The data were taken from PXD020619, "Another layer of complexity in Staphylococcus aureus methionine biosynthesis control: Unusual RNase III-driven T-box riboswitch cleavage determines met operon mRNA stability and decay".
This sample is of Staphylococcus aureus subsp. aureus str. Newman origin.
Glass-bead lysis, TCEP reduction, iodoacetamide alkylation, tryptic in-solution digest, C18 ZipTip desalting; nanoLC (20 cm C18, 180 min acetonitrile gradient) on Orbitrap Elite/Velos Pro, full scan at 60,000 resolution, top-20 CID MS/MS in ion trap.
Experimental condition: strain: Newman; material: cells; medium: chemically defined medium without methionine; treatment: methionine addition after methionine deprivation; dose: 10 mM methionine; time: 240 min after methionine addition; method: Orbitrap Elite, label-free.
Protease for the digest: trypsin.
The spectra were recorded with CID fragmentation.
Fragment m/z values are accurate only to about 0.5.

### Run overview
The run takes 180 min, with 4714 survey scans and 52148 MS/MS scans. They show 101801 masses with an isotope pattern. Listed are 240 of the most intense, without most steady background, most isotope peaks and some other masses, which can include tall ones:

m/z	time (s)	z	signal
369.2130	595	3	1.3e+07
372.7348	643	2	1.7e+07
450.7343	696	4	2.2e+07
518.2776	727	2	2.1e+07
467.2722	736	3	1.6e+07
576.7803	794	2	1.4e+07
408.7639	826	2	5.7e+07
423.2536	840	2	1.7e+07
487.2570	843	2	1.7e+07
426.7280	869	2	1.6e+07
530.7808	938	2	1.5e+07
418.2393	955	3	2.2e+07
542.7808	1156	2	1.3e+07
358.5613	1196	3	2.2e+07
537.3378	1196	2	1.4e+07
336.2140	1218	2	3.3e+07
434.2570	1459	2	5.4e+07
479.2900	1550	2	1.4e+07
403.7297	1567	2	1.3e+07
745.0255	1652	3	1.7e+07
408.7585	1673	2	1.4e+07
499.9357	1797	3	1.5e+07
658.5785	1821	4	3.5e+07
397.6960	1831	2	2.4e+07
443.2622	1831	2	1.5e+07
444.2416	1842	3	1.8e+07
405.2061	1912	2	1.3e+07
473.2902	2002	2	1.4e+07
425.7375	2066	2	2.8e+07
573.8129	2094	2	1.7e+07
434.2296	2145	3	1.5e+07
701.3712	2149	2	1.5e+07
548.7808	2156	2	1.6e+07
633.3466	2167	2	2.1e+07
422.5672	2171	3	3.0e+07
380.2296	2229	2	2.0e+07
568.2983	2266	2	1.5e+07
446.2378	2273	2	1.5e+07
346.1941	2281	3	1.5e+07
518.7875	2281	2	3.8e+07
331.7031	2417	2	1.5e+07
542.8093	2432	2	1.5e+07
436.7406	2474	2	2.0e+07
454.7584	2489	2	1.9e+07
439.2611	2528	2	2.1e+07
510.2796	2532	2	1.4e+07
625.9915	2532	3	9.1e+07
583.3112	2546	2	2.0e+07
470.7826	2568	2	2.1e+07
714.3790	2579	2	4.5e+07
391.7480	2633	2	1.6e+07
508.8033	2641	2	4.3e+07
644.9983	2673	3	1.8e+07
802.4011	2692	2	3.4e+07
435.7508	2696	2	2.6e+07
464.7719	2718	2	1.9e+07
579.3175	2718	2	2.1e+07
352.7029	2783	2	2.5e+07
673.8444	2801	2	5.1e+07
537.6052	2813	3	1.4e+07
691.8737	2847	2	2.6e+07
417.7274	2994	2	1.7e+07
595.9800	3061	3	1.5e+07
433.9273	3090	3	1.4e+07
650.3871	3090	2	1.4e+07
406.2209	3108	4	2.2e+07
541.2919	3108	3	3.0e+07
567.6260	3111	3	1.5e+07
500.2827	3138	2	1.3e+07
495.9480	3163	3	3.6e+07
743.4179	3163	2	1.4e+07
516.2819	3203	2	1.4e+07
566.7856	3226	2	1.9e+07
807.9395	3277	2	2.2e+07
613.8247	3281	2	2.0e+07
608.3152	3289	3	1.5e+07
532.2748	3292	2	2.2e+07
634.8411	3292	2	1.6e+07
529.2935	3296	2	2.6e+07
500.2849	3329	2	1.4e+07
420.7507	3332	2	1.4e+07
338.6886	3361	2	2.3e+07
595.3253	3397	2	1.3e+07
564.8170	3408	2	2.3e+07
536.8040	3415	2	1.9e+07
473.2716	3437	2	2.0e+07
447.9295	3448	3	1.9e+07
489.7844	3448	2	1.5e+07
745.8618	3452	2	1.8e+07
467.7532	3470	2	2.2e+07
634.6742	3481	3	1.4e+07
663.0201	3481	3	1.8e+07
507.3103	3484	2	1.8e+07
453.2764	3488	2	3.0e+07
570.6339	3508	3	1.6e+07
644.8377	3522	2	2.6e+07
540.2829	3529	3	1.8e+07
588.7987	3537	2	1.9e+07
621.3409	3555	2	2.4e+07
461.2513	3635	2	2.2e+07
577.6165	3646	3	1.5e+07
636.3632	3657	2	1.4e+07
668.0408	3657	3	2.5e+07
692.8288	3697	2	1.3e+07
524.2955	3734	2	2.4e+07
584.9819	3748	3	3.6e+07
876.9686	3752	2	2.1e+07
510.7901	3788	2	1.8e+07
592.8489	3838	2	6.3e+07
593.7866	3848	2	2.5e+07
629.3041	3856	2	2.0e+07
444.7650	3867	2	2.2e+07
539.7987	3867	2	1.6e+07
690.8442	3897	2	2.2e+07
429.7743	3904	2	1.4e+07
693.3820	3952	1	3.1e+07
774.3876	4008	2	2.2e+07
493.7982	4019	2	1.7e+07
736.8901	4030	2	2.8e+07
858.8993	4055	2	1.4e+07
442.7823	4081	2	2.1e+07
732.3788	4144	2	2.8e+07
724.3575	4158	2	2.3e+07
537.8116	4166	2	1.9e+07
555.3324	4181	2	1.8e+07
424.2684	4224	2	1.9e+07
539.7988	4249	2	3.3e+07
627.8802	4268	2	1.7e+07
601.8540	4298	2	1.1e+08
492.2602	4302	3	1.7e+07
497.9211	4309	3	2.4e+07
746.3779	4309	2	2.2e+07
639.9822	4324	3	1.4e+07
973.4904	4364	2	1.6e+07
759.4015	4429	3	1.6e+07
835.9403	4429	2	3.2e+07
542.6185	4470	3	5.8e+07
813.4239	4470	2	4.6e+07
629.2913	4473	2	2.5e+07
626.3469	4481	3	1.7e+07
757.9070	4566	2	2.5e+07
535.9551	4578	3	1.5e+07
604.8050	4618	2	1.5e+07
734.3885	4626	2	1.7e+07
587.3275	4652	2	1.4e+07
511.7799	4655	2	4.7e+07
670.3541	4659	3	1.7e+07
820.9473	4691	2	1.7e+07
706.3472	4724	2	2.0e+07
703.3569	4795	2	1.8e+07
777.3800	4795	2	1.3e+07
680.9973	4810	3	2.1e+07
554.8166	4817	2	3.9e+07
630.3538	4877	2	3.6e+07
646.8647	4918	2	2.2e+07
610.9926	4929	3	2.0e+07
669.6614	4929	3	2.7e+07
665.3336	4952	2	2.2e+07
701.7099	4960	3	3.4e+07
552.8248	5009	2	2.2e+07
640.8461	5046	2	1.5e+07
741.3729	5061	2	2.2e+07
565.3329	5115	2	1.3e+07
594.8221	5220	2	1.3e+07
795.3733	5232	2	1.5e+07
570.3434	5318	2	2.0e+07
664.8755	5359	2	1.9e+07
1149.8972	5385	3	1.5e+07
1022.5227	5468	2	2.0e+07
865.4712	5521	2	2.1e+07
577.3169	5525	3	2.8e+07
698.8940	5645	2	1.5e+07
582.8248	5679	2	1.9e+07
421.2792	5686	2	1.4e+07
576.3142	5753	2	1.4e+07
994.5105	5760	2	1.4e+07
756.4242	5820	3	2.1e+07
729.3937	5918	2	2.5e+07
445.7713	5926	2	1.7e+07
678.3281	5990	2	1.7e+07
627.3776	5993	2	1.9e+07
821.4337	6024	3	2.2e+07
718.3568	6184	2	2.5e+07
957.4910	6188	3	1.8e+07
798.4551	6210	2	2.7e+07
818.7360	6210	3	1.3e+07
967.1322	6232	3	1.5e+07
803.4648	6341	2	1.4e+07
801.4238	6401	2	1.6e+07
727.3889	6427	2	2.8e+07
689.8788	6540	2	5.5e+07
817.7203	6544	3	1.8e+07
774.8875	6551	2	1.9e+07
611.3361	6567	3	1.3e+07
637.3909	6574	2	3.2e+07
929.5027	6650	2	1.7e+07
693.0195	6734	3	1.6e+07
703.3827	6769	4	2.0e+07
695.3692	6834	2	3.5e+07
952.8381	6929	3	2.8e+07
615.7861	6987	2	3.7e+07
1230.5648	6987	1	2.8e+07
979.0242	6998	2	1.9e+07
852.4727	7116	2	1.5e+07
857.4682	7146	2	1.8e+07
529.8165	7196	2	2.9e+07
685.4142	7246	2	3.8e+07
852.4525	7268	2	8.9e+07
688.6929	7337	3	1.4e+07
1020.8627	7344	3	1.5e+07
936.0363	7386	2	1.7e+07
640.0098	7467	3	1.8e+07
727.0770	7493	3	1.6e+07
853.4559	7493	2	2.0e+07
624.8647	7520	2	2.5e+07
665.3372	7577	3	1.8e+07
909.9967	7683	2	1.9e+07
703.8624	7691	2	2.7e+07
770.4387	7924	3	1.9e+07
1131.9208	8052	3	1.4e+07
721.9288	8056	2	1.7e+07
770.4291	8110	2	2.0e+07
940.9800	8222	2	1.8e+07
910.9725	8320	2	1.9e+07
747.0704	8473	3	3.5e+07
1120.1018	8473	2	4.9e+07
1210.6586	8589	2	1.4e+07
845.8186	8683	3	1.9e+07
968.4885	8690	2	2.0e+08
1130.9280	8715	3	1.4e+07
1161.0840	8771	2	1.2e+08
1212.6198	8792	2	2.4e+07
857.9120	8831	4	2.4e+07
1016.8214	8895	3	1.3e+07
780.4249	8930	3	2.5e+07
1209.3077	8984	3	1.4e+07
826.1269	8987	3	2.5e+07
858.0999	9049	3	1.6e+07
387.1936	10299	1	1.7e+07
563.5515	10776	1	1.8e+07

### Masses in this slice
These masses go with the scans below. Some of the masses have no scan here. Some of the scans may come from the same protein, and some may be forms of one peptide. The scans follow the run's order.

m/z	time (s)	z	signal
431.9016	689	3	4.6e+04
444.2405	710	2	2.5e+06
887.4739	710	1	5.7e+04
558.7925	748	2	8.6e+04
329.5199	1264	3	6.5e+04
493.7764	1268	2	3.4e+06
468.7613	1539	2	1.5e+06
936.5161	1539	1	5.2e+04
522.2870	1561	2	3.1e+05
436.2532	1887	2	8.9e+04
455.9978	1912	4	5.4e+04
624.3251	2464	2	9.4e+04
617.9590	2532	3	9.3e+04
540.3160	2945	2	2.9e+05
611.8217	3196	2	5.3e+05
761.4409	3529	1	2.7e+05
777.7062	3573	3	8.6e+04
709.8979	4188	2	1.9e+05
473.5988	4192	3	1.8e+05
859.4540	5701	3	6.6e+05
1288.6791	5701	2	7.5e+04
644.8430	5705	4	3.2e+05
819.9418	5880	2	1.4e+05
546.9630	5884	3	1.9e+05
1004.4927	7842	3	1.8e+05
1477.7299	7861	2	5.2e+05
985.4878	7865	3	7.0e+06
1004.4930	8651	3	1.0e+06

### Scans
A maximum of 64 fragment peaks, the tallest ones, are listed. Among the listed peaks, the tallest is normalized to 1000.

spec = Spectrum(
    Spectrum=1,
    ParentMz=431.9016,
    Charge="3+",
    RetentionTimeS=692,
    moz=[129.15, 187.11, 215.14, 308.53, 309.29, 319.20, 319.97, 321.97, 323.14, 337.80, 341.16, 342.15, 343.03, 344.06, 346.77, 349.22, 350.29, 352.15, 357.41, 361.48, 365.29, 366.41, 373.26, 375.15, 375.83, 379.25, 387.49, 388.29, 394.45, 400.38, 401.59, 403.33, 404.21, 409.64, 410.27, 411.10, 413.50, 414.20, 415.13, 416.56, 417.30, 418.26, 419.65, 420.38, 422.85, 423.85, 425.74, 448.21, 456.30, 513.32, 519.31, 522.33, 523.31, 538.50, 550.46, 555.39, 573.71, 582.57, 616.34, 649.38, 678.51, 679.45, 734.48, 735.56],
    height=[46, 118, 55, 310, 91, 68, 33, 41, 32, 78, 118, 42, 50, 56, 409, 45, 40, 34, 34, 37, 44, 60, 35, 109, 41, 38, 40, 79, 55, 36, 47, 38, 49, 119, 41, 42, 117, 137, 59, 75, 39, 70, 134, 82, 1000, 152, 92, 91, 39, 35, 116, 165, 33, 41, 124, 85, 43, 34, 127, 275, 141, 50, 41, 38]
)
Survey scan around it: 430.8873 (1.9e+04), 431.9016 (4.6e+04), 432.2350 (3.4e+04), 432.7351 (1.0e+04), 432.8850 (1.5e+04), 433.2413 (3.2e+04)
Candidate peptides: unassigned

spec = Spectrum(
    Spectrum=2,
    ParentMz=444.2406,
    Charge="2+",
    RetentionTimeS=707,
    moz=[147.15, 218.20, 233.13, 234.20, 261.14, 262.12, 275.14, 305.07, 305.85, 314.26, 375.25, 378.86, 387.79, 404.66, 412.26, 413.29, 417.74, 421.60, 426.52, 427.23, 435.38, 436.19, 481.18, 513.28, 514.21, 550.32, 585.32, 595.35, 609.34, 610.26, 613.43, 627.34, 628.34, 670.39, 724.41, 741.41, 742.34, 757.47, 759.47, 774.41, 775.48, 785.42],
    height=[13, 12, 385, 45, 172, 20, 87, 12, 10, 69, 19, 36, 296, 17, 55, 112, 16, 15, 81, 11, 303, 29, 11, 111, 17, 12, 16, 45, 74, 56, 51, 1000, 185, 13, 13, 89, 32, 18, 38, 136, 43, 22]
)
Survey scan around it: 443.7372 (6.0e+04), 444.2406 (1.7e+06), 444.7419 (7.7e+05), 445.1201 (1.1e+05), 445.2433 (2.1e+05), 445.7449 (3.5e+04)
Candidate peptides:
1. LFNTHGAK (99%)
Source protein: Uncharacterized protein (NWMN_0775, A0A0H3KF92)
Assignments: 147.15 = y1, 218.20 = y2, 233.13 = a2, 261.14 = b2, 275.14 = y3, 314.26 = y6^2, 378.86 = y7-H2O^2, 387.79 = y7^2, 412.26 = y4, 435.38 = parent-H2O^2, 513.28 = y5, 514.21 = y5 iso1, 595.35 = b5-H2O, 609.34 = y6-H2O, 613.43 = b5, 627.34 = y6, 628.34 = y6 iso1, 670.39 = b6, 741.41 = b7, 742.34 = b7 iso1, 774.41 = y7, 775.48 = y7 iso1

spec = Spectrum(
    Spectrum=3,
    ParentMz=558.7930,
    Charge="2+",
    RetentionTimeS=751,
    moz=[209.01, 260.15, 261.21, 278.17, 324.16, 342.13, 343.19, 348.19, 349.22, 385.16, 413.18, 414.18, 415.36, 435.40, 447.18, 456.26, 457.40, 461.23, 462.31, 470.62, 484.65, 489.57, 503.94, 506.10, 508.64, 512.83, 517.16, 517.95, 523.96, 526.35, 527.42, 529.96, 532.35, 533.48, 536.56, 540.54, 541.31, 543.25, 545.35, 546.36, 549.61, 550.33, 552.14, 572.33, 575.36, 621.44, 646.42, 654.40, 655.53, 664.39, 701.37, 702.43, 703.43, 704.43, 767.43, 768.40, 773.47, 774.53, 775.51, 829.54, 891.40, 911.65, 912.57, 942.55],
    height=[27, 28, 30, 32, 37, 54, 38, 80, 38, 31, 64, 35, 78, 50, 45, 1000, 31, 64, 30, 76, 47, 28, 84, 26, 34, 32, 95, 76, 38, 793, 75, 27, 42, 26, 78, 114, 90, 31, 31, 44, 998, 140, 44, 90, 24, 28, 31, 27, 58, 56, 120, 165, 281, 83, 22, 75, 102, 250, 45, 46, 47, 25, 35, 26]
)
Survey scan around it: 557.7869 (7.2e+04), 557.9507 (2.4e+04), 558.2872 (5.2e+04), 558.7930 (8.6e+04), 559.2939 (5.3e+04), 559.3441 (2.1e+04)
Candidate peptides:
1. GTEKEHFIR (70%)
2. anything else (30%)
Source protein: Glycerol kinase (glpK, A6QGJ8), if the peptide is right
Assignments: 260.15 = a3, 435.40 = y3, 545.35 = b5, 549.61 = parent-H2O^2, 572.33 = y4, 664.39 = b6-H2O, 701.37 = y5, 942.55 = b8

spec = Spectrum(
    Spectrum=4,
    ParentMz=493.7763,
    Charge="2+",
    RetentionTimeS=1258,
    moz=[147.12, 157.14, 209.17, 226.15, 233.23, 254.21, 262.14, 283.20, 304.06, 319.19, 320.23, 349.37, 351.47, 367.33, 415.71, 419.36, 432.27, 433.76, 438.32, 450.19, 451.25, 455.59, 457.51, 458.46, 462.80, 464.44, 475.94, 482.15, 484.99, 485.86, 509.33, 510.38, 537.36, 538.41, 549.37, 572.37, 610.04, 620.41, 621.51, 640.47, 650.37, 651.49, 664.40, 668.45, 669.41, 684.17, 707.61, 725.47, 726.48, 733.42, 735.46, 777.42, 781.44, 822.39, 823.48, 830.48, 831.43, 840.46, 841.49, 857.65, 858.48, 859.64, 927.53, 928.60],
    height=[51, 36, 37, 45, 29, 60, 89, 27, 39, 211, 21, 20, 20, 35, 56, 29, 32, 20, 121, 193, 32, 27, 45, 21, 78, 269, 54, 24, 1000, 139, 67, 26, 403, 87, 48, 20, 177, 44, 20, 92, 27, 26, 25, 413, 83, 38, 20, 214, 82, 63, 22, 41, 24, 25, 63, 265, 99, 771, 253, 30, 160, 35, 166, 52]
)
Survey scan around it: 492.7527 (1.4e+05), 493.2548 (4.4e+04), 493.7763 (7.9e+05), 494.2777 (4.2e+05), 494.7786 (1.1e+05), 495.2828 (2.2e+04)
Candidate peptides:
1. RPLAVMGDK (99%)
Source protein: Uncharacterized protein (NWMN_0775, A0A0H3KF92)
Assignments: 147.12 = y1, 226.15 = a2, 254.21 = b2, 262.14 = y2, 319.19 = y3, 349.37 = b3-H2O, 415.71 = y8^2, 432.27 = y4-H2O, 438.32 = b4, 450.19 = y4, 451.25 = y4 iso1, 484.99 = parent-H2O^2, 537.36 = b5, 538.41 = b5 iso1, 549.37 = y5, 620.41 = y6, 621.51 = y6 iso1, 640.47 = a6, 650.37 = b6-H2O, 668.45 = b6, 669.41 = b6 iso1, 725.47 = b7, 726.48 = b7 iso1, 733.42 = y7, 822.39 = b8-H2O, 823.48 = b8-NH3, 830.48 = y8, 831.43 = y8 iso1, 840.46 = b8, 841.49 = b8 iso1

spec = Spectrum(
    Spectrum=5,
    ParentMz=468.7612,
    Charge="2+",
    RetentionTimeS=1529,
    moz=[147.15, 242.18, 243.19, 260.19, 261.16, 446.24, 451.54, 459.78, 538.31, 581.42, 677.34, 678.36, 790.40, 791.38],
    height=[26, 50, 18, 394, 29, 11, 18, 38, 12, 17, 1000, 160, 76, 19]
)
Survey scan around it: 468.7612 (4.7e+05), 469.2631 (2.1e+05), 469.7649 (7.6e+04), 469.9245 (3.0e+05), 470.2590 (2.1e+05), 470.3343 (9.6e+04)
Candidate peptides:
1. YRELDLK (90%)
Source protein: Uncharacterized protein (NWMN_0775, A0A0H3KF92)
Assignments: 147.15 = y1, 242.18 = y2-H2O, 260.19 = y2, 459.78 = parent-H2O^2, 677.34 = b5, 678.36 = b5 iso1, 790.40 = b6, 791.38 = b6 iso1

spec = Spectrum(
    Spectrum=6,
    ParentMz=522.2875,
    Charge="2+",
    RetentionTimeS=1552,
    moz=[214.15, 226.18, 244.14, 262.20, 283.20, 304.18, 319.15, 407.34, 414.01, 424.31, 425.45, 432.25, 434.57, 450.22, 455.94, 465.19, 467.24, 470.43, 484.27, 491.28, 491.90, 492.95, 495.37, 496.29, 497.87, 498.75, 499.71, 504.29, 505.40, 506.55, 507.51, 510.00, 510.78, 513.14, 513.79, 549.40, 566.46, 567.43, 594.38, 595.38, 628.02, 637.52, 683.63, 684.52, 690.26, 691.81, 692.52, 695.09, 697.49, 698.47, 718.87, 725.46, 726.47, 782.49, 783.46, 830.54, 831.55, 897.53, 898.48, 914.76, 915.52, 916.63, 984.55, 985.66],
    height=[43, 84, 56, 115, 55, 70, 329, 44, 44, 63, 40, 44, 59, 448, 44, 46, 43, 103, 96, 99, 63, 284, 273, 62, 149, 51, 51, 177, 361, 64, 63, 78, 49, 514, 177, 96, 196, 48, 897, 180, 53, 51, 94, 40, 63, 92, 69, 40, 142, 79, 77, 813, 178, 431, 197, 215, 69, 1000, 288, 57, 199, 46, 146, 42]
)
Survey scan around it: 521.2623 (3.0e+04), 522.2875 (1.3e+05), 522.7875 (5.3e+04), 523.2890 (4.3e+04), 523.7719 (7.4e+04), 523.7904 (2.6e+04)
Against scan 4, the neutral mass is about 57.02 Da heavier. Recurring here: scan 4's y2, y3, y4, y5 and y8. Shifted by that mass: scan 4's b4 to 495.37, b5 to 594.38, b6 to 725.46, b7 to 782.49, b8 to 897.53.
Candidate peptides:
1. [Carbamidomethyl]-RPLAVMGDK (85%)
2. anything else (15%)
Source protein: Uncharacterized protein (NWMN_0775, A0A0H3KF92)
Assignments: 214.15 = b1, 244.14 = y2-H2O, 262.20 = y2, 283.20 = a2, 319.15 = y3, 407.34 = b3-NH3, 424.31 = b3, 432.25 = y4-H2O, 450.22 = y4, 495.37 = b4, 496.29 = b4 iso1, 513.14 = parent-H2O^2, 549.40 = y5, 566.46 = a5, 594.38 = b5, 595.38 = b5 iso1, 697.49 = a6, 725.46 = b6, 726.47 = b6 iso1, 782.49 = b7, 783.46 = b7 iso1, 830.54 = y8, 831.55 = y8 iso1, 897.53 = b8, 898.48 = b8 iso1

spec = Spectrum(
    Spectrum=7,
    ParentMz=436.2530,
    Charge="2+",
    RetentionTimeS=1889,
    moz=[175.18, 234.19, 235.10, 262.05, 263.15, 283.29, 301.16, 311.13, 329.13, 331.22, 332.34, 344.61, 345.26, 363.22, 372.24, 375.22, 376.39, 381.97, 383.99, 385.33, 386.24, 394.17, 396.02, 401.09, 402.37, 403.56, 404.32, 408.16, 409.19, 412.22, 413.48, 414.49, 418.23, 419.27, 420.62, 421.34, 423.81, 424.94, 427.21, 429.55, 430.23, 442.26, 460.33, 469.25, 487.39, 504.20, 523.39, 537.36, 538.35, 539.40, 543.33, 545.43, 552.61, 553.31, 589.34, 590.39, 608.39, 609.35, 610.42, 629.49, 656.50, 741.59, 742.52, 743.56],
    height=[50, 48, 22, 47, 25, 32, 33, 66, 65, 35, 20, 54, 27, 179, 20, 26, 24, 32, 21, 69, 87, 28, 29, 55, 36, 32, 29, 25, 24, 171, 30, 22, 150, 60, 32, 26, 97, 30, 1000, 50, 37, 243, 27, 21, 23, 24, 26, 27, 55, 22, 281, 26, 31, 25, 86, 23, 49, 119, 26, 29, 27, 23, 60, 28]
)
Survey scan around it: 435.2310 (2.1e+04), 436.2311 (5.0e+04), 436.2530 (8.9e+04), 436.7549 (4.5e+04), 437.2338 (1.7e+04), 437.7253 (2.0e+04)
Candidate peptides:
1. AGSLTGPLR (98%)
Source protein: Holliday junction branch migration complex subunit RuvB (ruvB, A6QHI3)
Assignments: 175.18 = y1, 311.13 = b4-H2O, 329.13 = b4, 363.22 = y7-H2O^2, 385.33 = y3, 412.22 = b5-H2O, 427.21 = parent-H2O^2, 430.23 = b5, 442.26 = y4, 469.25 = b6-H2O, 543.33 = y5, 656.50 = y6

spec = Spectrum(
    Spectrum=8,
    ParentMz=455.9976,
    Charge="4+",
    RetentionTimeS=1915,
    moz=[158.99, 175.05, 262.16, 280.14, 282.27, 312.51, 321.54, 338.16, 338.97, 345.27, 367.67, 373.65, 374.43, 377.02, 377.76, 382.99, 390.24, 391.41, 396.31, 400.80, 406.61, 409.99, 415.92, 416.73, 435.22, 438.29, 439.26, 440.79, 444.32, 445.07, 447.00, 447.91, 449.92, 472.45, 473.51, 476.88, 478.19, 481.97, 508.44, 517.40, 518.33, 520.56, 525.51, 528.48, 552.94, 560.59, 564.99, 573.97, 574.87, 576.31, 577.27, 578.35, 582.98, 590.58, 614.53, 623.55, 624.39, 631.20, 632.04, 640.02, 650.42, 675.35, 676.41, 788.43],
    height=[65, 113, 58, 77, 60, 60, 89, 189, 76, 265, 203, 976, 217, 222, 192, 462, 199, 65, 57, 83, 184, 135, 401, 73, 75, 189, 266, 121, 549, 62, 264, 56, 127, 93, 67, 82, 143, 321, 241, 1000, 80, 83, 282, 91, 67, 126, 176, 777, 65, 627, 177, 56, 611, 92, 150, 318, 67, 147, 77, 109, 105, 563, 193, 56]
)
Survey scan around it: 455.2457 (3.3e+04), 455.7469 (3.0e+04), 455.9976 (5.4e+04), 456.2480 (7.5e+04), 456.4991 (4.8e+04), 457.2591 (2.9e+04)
Candidate peptides:
1. HTGRPIYHAIVWQSR (99%)
Source protein: Glycerol kinase (glpK, A6QGJ8)
Assignments: 158.99 = immonium W, 175.05 = y1, 262.16 = y2, 338.16 = y5^2, 382.99 = b10^3, 390.24 = y3, 391.41 = y3 iso1, 415.92 = b11^3, 435.22 = b4-NH3, 478.19 = b12^3, 481.97 = b8^2, 508.44 = b9-H2O^2, 517.40 = b9^2, 528.48 = y13^3, 564.99 = b10-H2O^2, 573.97 = b10^2, 576.31 = y4, 577.27 = y4 iso1, 614.53 = b11-H2O^2, 623.55 = b11^2, 675.35 = y5, 676.41 = y5 iso1, 788.43 = y6

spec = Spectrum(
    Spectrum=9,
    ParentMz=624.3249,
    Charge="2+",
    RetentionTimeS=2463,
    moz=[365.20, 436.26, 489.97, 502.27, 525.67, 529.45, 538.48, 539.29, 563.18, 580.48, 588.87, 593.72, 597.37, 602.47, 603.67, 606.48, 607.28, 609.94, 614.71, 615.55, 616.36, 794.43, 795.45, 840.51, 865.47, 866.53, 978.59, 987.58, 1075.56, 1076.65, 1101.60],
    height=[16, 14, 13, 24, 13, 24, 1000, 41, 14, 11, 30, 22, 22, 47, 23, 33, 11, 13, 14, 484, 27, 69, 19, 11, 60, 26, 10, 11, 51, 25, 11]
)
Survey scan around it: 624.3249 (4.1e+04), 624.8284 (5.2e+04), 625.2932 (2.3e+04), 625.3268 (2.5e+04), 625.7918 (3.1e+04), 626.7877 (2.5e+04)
Candidate peptides:
1. ATPLAYEHFAK (99%)
Source protein: Holliday junction branch migration complex subunit RuvB (ruvB, A6QHI3)
Assignments: 436.26 = b5-H2O, 502.27 = y4, 529.45 = y9-H2O^2, 538.48 = y9^2, 588.87 = y10^2, 615.55 = parent-H2O^2, 794.43 = y6, 795.45 = y6 iso1, 1075.56 = y9, 1076.65 = y9 iso1

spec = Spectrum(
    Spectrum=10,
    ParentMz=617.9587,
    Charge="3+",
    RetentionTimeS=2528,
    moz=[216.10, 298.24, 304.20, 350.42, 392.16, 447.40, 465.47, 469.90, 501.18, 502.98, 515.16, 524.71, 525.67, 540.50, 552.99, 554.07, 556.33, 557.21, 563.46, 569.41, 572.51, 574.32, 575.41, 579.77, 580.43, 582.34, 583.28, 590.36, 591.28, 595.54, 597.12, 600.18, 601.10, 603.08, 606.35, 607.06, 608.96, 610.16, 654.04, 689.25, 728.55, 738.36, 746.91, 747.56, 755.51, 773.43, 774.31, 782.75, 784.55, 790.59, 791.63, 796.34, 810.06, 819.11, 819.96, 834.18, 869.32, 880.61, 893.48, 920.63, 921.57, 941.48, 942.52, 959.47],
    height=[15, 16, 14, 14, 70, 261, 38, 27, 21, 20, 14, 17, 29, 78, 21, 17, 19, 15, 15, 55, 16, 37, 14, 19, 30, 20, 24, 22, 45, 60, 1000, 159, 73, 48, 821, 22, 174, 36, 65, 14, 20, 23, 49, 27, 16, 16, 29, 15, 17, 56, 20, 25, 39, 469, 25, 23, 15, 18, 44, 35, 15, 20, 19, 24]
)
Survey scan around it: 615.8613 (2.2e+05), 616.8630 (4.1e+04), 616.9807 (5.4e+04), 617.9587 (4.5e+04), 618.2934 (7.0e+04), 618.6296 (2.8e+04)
Candidate peptides:
1. [Carbamidomethyl]-GTGSWNLGEPPHEGTQK (80%)
2. anything else (20%)
Source protein: Low molecular weight protein-tyrosine-phosphatase PtpA (ptpA, A0A0H3K9F2), if the peptide is right
Assignments: 447.40 = y8^2, 597.12 = y11^2, 654.04 = y12^2, 746.91 = y13^2, 790.59 = y14^2, 796.34 = y7, 819.11 = y15^2, 893.48 = y8, 959.47 = b9

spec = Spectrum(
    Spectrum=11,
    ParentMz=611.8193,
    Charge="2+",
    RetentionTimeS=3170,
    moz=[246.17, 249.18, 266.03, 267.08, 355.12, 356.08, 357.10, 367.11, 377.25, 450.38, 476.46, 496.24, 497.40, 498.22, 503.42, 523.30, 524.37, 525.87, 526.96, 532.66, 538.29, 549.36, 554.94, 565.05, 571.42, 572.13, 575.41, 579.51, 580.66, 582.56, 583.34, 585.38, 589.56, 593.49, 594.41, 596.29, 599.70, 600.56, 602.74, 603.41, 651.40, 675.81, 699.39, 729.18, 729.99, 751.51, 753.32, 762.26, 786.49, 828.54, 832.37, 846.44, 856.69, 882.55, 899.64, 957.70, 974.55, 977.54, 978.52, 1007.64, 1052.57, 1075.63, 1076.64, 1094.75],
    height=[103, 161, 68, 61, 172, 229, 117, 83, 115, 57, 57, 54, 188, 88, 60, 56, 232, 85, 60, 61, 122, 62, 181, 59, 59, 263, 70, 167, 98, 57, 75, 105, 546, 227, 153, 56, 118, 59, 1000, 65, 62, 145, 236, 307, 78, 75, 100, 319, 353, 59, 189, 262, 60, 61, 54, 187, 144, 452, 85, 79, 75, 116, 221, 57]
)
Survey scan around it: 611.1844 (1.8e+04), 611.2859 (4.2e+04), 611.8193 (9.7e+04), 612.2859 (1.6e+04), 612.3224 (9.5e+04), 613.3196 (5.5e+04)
Candidate peptides:
1. AVEATQVFKTE (99%)
Source protein: Glycerol kinase (glpK, A6QGJ8)
Assignments: 249.18 = y2, 377.25 = y3, 524.37 = y4, 538.29 = b10^2, 583.34 = b6-NH3, 602.74 = parent-H2O^2, 699.39 = b7, 751.51 = y6, 828.54 = b8-H2O, 846.44 = b8, 974.55 = b9, 1052.57 = y9, 1075.63 = b10

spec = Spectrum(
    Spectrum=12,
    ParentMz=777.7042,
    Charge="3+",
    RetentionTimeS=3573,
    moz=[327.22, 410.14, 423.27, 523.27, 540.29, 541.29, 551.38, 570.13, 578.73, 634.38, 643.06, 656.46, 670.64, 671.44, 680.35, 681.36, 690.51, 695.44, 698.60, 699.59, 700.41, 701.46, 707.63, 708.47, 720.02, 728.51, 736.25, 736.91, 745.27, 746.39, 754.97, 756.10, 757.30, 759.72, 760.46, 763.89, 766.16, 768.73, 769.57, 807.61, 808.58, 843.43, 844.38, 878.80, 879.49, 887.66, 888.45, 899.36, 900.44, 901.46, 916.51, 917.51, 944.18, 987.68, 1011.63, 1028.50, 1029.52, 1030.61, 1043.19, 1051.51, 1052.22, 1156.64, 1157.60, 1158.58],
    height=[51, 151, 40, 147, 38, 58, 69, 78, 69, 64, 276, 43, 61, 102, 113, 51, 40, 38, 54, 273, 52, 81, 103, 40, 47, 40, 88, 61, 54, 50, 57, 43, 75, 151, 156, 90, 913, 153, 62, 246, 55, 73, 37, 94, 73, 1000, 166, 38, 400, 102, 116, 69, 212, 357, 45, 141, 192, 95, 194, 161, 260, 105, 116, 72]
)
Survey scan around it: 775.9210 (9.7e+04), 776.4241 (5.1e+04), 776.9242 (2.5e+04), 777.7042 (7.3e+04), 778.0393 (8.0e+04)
Candidate peptides:
1. QTQSIC[Carbamidomethyl]SELKQQGYEQTFR (99%)
Source protein: Glycerol kinase (glpK, A6QGJ8)
Assignments: 423.27 = y3, 540.29 = b5-H2O, 541.29 = b5-NH3, 551.38 = y4, 578.73 = y9^2, 643.06 = y10^2, 680.35 = y5, 681.36 = y5 iso1, 699.59 = y11^2, 701.46 = y17^3 or b6-NH3, 707.63 = b12-H2O^2, 763.89 = y12^2, 807.61 = y13^2, 843.43 = y6, 844.38 = y6 iso1, 887.66 = y14^2, 900.44 = y7, 901.46 = y7 iso1, 916.51 = b8-H2O, 917.51 = b8-H2O iso1, 944.18 = y15^2, 987.68 = y16^2, 1028.50 = y8, 1029.52 = b9-H2O, 1030.61 = b9-H2O iso1, 1051.51 = y17^2, 1156.64 = y9, 1157.60 = b10-H2O

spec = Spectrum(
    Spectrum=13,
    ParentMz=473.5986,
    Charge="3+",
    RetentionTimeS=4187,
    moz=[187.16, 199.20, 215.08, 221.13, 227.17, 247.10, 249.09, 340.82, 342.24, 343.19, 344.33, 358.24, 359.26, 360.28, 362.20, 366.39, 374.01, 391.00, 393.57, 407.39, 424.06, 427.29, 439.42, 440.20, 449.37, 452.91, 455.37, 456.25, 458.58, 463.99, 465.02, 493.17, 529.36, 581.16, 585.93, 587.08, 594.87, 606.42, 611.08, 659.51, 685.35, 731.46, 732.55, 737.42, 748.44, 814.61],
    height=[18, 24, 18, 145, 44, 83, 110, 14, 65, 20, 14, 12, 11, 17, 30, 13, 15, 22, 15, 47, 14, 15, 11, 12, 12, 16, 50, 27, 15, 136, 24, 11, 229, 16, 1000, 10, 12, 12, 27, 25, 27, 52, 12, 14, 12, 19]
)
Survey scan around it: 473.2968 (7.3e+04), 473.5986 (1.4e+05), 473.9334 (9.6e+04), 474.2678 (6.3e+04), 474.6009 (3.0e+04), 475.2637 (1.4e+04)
Candidate peptides:
1. TFLMIKPDAVQR (99%)
Source protein: Nucleoside diphosphate kinase (ndk, A6QH18)
Assignments: 221.13 = a2, 247.10 = b4^2, 249.09 = b2, 362.20 = b3, 391.00 = y10^3, 463.99 = y8^2, 529.36 = y9^2, 585.93 = y10^2, 659.51 = y11^2, 685.35 = y6

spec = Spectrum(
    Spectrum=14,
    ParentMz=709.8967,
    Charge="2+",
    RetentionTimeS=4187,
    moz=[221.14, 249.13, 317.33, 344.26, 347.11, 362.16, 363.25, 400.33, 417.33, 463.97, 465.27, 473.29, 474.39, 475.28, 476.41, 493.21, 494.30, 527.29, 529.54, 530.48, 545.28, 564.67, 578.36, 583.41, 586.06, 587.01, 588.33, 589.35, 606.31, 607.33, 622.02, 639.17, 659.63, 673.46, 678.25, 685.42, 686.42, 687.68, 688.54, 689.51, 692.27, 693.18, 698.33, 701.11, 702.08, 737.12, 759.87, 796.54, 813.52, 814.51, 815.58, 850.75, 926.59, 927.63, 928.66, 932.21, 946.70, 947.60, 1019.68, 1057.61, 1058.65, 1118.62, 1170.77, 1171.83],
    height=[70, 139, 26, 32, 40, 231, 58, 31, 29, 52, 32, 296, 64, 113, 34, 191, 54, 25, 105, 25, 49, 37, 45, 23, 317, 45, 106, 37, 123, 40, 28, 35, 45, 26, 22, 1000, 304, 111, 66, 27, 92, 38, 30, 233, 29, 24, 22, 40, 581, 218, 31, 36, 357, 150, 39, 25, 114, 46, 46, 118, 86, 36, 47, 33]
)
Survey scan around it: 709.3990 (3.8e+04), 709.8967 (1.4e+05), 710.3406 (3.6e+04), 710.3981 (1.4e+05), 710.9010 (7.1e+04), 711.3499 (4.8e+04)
The same neutral mass as scan 13, at another charge and at about the same time. Shared peaks include that scan's b2, b3, y6, y8^2, y9^2 and y10^2.
Candidate peptides:
1. TFLMIKPDAVQR (99%)
Source protein: Nucleoside diphosphate kinase (ndk, A6QH18)
Assignments: 221.14 = a2, 249.13 = b2, 344.26 = b3-H2O, 362.16 = b3, 363.25 = b3 iso1, 463.97 = y8^2, 465.27 = a4, 473.29 = y4, 474.39 = y4 iso1, 475.28 = b4-H2O, 476.41 = b4-H2O iso1, 493.21 = b4, 494.30 = b4 iso1, 529.54 = y9^2, 578.36 = a5, 586.06 = y10^2, 588.33 = y5 or b5-H2O, 606.31 = b5, 607.33 = b5 iso1, 685.42 = y6, 686.42 = y6 iso1, 701.11 = parent-H2O^2, 796.54 = y7-NH3, 813.52 = y7, 926.59 = y8, 927.63 = y8 iso1, 946.70 = b8, 947.60 = b8 iso1, 1057.61 = y9, 1058.65 = y9 iso1, 1170.77 = y10, 1171.83 = y10 iso1

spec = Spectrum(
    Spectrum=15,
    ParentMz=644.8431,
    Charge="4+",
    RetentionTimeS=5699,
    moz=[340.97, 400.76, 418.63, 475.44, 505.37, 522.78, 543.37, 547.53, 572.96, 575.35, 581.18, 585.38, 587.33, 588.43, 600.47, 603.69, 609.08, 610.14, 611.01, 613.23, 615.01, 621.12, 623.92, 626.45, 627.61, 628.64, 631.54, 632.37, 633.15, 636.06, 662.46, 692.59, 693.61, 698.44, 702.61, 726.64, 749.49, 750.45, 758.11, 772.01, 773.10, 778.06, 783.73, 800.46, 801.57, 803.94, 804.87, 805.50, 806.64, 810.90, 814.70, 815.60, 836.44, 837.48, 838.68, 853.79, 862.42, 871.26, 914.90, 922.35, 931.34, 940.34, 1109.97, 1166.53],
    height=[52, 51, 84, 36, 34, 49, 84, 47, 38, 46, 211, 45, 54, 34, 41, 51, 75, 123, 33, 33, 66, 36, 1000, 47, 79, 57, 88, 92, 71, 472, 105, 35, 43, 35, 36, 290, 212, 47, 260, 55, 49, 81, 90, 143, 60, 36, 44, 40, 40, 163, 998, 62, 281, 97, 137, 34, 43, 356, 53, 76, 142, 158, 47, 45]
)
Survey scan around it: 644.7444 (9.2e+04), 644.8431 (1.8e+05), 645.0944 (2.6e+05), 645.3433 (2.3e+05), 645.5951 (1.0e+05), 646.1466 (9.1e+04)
Candidate peptides:
1. NKLQTLSDDEKLELLSSDGMLVK (99%)
Source protein: Uncharacterized protein (NWMN_0775, A0A0H3KF92)
Assignments: 547.53 = y5, 581.18 = b15^3, 585.38 = b5, 610.14 = b16^3, 662.46 = y6, 693.61 = b12^2, 698.44 = b6, 749.49 = y7, 750.45 = y7 iso1, 758.11 = b13^2, 778.06 = b21^3, 810.90 = b22^3, 814.70 = b14^2, 836.44 = y8, 837.48 = y8 iso1, 871.26 = b15^2, 940.34 = y17^2

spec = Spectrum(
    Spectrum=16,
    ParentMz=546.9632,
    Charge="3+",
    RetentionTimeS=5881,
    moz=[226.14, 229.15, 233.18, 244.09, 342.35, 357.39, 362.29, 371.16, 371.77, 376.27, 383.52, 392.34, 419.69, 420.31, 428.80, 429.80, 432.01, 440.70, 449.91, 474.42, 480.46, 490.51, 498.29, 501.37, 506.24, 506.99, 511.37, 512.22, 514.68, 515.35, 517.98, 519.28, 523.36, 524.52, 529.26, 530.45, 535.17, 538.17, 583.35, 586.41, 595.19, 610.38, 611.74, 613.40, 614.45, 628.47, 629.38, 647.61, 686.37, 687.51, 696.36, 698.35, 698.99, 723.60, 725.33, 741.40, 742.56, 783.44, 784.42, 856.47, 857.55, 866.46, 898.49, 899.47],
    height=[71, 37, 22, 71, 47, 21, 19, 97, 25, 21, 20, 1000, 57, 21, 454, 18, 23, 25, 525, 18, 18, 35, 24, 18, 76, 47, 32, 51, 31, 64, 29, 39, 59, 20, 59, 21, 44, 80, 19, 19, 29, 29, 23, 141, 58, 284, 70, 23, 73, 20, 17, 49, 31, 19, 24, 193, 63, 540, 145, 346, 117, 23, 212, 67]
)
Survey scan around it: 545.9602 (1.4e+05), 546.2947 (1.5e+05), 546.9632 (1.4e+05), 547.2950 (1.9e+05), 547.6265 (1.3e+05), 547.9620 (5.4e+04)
Candidate peptides:
1. DKTGLLLDPYFAGTK (99%)
Source protein: Glycerol kinase (glpK, A6QGJ8)
Assignments: 226.14 = b2-H2O, 244.09 = b2, 371.16 = b7^2, 376.27 = y4, 392.34 = y7^2, 428.80 = b8^2, 449.91 = y8^2, 515.35 = b5, 523.36 = y5, 524.52 = y5 iso1, 628.47 = b6, 629.38 = b6 iso1, 686.37 = y6, 687.51 = y6 iso1, 741.40 = b7, 742.56 = b7 iso1, 783.44 = y7, 784.42 = y7 iso1, 856.47 = b8, 857.55 = b8 iso1, 898.49 = y8, 899.47 = y8 iso1

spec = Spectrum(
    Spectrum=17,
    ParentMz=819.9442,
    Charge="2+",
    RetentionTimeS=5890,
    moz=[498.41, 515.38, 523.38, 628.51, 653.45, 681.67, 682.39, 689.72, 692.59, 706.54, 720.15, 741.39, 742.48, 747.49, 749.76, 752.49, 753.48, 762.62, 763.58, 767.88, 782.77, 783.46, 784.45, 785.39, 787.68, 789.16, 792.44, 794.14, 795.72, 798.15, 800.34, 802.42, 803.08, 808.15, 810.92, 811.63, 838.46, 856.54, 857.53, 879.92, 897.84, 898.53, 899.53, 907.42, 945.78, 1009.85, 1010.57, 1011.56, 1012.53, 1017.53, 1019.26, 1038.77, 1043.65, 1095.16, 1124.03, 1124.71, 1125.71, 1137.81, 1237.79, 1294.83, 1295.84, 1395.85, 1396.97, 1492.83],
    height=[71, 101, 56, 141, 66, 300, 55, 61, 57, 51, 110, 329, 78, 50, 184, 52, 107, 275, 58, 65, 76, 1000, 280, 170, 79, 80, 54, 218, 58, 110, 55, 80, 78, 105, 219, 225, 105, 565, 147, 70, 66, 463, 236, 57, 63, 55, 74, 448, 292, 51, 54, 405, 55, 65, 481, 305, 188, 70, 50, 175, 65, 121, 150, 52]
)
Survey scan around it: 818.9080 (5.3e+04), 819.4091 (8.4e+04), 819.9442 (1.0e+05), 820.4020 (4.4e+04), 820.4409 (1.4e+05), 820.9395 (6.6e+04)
Same neutral mass as scan 16, in a different charge state and at about the same time. Shared peaks include that scan's b5, b6, b7, b8, y5, y7 and y8.
Candidate peptides:
1. DKTGLLLDPYFAGTK (99%)
Source protein: Glycerol kinase (glpK, A6QGJ8)
Assignments: 498.41 = b5-NH3, 515.38 = b5, 523.38 = y5, 628.51 = b6, 741.39 = b7, 742.48 = b7 iso1, 753.48 = y14-H2O^2, 762.62 = y14^2, 783.46 = y7, 784.45 = y7 iso1, 810.92 = parent-H2O^2, 838.46 = b8-H2O, 856.54 = b8, 857.53 = b8 iso1, 898.53 = y8, 899.53 = y8 iso1, 1011.56 = y9, 1012.53 = y9 iso1, 1124.71 = y10, 1125.71 = y10 iso1, 1237.79 = y11, 1294.83 = y12, 1295.84 = y12 iso1, 1395.85 = y13, 1492.83 = b14

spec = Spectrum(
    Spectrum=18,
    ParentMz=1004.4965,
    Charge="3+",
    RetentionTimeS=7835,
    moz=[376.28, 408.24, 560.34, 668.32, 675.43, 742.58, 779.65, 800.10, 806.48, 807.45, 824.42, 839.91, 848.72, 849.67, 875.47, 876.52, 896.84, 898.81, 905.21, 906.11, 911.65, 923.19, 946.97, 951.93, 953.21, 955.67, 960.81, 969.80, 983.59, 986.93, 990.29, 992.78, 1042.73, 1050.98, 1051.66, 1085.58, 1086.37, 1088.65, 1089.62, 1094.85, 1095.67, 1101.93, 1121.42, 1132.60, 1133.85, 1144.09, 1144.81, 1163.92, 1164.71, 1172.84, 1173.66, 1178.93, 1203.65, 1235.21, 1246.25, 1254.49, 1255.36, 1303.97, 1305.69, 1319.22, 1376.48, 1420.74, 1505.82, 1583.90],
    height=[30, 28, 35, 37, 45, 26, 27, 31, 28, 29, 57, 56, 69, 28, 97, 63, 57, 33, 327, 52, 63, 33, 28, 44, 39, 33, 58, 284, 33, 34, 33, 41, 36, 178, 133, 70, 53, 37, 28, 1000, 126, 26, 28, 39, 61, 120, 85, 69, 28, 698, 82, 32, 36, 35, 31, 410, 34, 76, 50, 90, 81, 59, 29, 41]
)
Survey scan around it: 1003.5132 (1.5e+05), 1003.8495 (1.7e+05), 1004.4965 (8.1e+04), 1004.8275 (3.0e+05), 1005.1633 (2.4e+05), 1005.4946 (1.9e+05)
Candidate peptides:
1. FLDEYGVSYEPIDIVQH[Carbamidomethyl]TPTINEFK (45%)
2. FLDEYGVSYEPID[Carbamidomethyl]IVQHTPTINEFK (20%)
3. anything else (35%)
The peaks do not settle the modification site.
Source protein: Uncharacterized protein (NWMN_0775, A0A0H3KF92), if the peptide is right
Assignments (first sequence): 668.32 = b5, 742.58 = y12^2, 800.10 = y13^2, 806.48 = b7-H2O, 824.42 = b7, 848.72 = y7, 849.67 = y7 iso1, 905.21 = y15^2, 911.65 = b8, 969.80 = y16^2, 1050.98 = y17^2, 1094.85 = y18^2, 1172.84 = y20^2, 1203.65 = b10, 1254.49 = y21^2, 1376.48 = y23^2

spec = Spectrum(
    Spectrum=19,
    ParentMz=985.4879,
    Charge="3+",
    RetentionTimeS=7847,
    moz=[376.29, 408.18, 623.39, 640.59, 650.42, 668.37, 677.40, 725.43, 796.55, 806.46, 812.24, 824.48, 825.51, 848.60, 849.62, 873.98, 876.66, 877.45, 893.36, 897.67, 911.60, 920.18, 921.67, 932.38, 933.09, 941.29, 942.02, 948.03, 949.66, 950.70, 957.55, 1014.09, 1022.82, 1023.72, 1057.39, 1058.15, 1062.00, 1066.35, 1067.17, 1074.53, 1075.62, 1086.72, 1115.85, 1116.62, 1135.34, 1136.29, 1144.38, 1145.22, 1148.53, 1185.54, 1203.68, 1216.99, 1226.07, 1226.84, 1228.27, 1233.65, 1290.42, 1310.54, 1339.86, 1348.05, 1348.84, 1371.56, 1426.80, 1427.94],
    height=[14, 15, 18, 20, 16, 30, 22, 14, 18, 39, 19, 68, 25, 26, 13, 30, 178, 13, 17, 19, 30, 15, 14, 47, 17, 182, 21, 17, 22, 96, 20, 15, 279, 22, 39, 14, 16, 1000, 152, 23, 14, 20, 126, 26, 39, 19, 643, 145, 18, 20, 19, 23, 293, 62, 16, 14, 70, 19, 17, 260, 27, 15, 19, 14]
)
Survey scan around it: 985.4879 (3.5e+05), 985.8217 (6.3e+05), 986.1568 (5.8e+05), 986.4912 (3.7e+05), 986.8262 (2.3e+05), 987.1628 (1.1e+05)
Candidate peptides:
1. FLDEYGVSYEPIDIVQHTPTINEFK (99%)
Source protein: Uncharacterized protein (NWMN_0775, A0A0H3KF92)
Assignments: 668.37 = b5, 806.46 = b7-H2O, 824.48 = b7, 825.51 = b7 iso1, 848.60 = y7, 849.62 = y7 iso1, 876.66 = y15^2, 911.60 = b8, 941.29 = y16^2, 949.66 = y8, 1022.82 = y17^2, 1066.35 = y18^2, 1074.53 = b9, 1075.62 = b9 iso1, 1115.85 = y19^2, 1135.34 = y20-H2O^2, 1144.38 = y20^2, 1185.54 = b10-H2O, 1226.07 = y21^2, 1290.42 = y22^2, 1348.05 = y23^2

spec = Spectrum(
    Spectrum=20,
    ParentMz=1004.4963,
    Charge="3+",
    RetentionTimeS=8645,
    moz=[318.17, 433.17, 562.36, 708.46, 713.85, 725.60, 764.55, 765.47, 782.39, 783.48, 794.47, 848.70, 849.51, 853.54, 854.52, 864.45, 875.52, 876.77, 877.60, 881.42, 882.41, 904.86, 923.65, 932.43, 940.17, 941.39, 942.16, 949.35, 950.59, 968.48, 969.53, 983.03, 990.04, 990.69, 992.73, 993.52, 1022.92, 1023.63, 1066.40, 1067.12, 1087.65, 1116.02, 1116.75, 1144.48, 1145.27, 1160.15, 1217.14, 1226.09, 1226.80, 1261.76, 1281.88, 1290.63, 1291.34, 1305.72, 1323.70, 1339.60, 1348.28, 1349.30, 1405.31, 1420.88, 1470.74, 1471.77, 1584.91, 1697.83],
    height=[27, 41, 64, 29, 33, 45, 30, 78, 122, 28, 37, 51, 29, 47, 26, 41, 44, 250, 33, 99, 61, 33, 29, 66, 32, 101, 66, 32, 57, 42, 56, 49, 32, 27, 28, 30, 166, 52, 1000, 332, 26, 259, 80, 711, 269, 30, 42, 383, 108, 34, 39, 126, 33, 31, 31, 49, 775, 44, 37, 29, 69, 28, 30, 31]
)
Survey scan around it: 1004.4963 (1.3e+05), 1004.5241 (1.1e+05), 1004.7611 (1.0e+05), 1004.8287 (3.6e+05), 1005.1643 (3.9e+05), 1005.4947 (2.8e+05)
Against scan 19, the neutral mass is about 57.03 Da heavier. Shared peaks include that scan's y15^2, y16^2, y18^2, y19^2, y20^2, y21^2 and y22^2. Shifted by that mass: scan 19's b7 to 881.42, b8 to 968.48.
Candidate peptides:
1. [Carbamidomethyl]-FLDEYGVSYEPIDIVQHTPTINEFK (75%)
2. anything else (25%)
Source protein: Uncharacterized protein (NWMN_0775, A0A0H3KF92), if the peptide is right
Assignments: 318.17 = b2, 433.17 = b3, 562.36 = b4, 713.85 = y12^2, 782.39 = b6, 783.48 = b6 iso1, 876.77 = y15^2, 881.42 = b7, 882.41 = b7 iso1, 941.39 = y16^2, 968.48 = b8, 1022.92 = y17^2 or b17-H2O^2, 1066.40 = y18^2, 1116.02 = y19^2, 1144.48 = y20^2, 1226.09 = y21^2, 1290.63 = y22^2, 1339.60 = b11-H2O, 1470.74 = b12, 1471.77 = b12 iso1

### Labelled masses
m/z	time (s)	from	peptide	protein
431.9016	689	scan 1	not assigned	-
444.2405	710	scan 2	LFNTHGAK	Uncharacterized protein (A0A0H3KF92)
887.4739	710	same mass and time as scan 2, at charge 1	LFNTHGAK	Uncharacterized protein (A0A0H3KF92)
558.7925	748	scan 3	GTEKEHFIR (uncertain)	glpK, if the peptide is right
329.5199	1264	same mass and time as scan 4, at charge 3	RPLAVMGDK	Uncharacterized protein (A0A0H3KF92)
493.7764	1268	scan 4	RPLAVMGDK	Uncharacterized protein (A0A0H3KF92)
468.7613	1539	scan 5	YRELDLK	Uncharacterized protein (A0A0H3KF92)
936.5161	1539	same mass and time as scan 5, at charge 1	YRELDLK	Uncharacterized protein (A0A0H3KF92)
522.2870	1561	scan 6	[Carbamidomethyl]-RPLAVMGDK	Uncharacterized protein (A0A0H3KF92)
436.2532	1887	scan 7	AGSLTGPLR	ruvB
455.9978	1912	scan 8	HTGRPIYHAIVWQSR	glpK
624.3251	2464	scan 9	ATPLAYEHFAK	ruvB
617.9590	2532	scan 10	[Carbamidomethyl]-GTGSWNLGEPPHEGTQK (uncertain)	ptpA, if the peptide is right
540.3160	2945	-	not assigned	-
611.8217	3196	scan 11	AVEATQVFKTE	glpK
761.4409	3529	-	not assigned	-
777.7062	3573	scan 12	QTQSIC[Carbamidomethyl]SELKQQGYEQTFR	glpK
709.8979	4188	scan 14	TFLMIKPDAVQR	ndk
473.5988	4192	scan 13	TFLMIKPDAVQR	ndk
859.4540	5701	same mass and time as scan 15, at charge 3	NKLQTLSDDEKLELLSSDGMLVK	Uncharacterized protein (A0A0H3KF92)
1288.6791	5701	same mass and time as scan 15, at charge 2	NKLQTLSDDEKLELLSSDGMLVK	Uncharacterized protein (A0A0H3KF92)
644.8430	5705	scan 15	NKLQTLSDDEKLELLSSDGMLVK	Uncharacterized protein (A0A0H3KF92)
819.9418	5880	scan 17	DKTGLLLDPYFAGTK	glpK
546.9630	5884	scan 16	DKTGLLLDPYFAGTK	glpK
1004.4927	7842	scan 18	FLDEYGVSYEPIDIVQH[Carbamidomethyl]TPTINEFK (only a guess)	Uncharacterized protein (A0A0H3KF92), if the peptide is right
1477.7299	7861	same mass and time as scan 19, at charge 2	FLDEYGVSYEPIDIVQHTPTINEFK	Uncharacterized protein (A0A0H3KF92)
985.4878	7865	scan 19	FLDEYGVSYEPIDIVQHTPTINEFK	Uncharacterized protein (A0A0H3KF92)
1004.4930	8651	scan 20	[Carbamidomethyl]-FLDEYGVSYEPIDIVQHTPTINEFK (uncertain)	Uncharacterized protein (A0A0H3KF92), if the peptide is right

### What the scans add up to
- Scans 2, 4, 5, 6, 15 and 19: 5 peptides of Uncharacterized protein (NWMN_0775, A0A0H3KF92). These scans cover residues 19-43 and 56-102 of its 118 residues. Scans 18 and 20 may belong here too.
- Scans 7 and 9: 2 peptides of Holliday junction branch migration complex subunit RuvB (ruvB, A6QHI3). These scans cover residues 162-170 and 318-328 of its 334 residues.
- Scans 8, 11, 12, 16 and 17: 4 peptides of Glycerol kinase (glpK, A6QGJ8). These scans cover residues 91-139 and 488-498 of its 498 residues. Scan 3 may belong here too.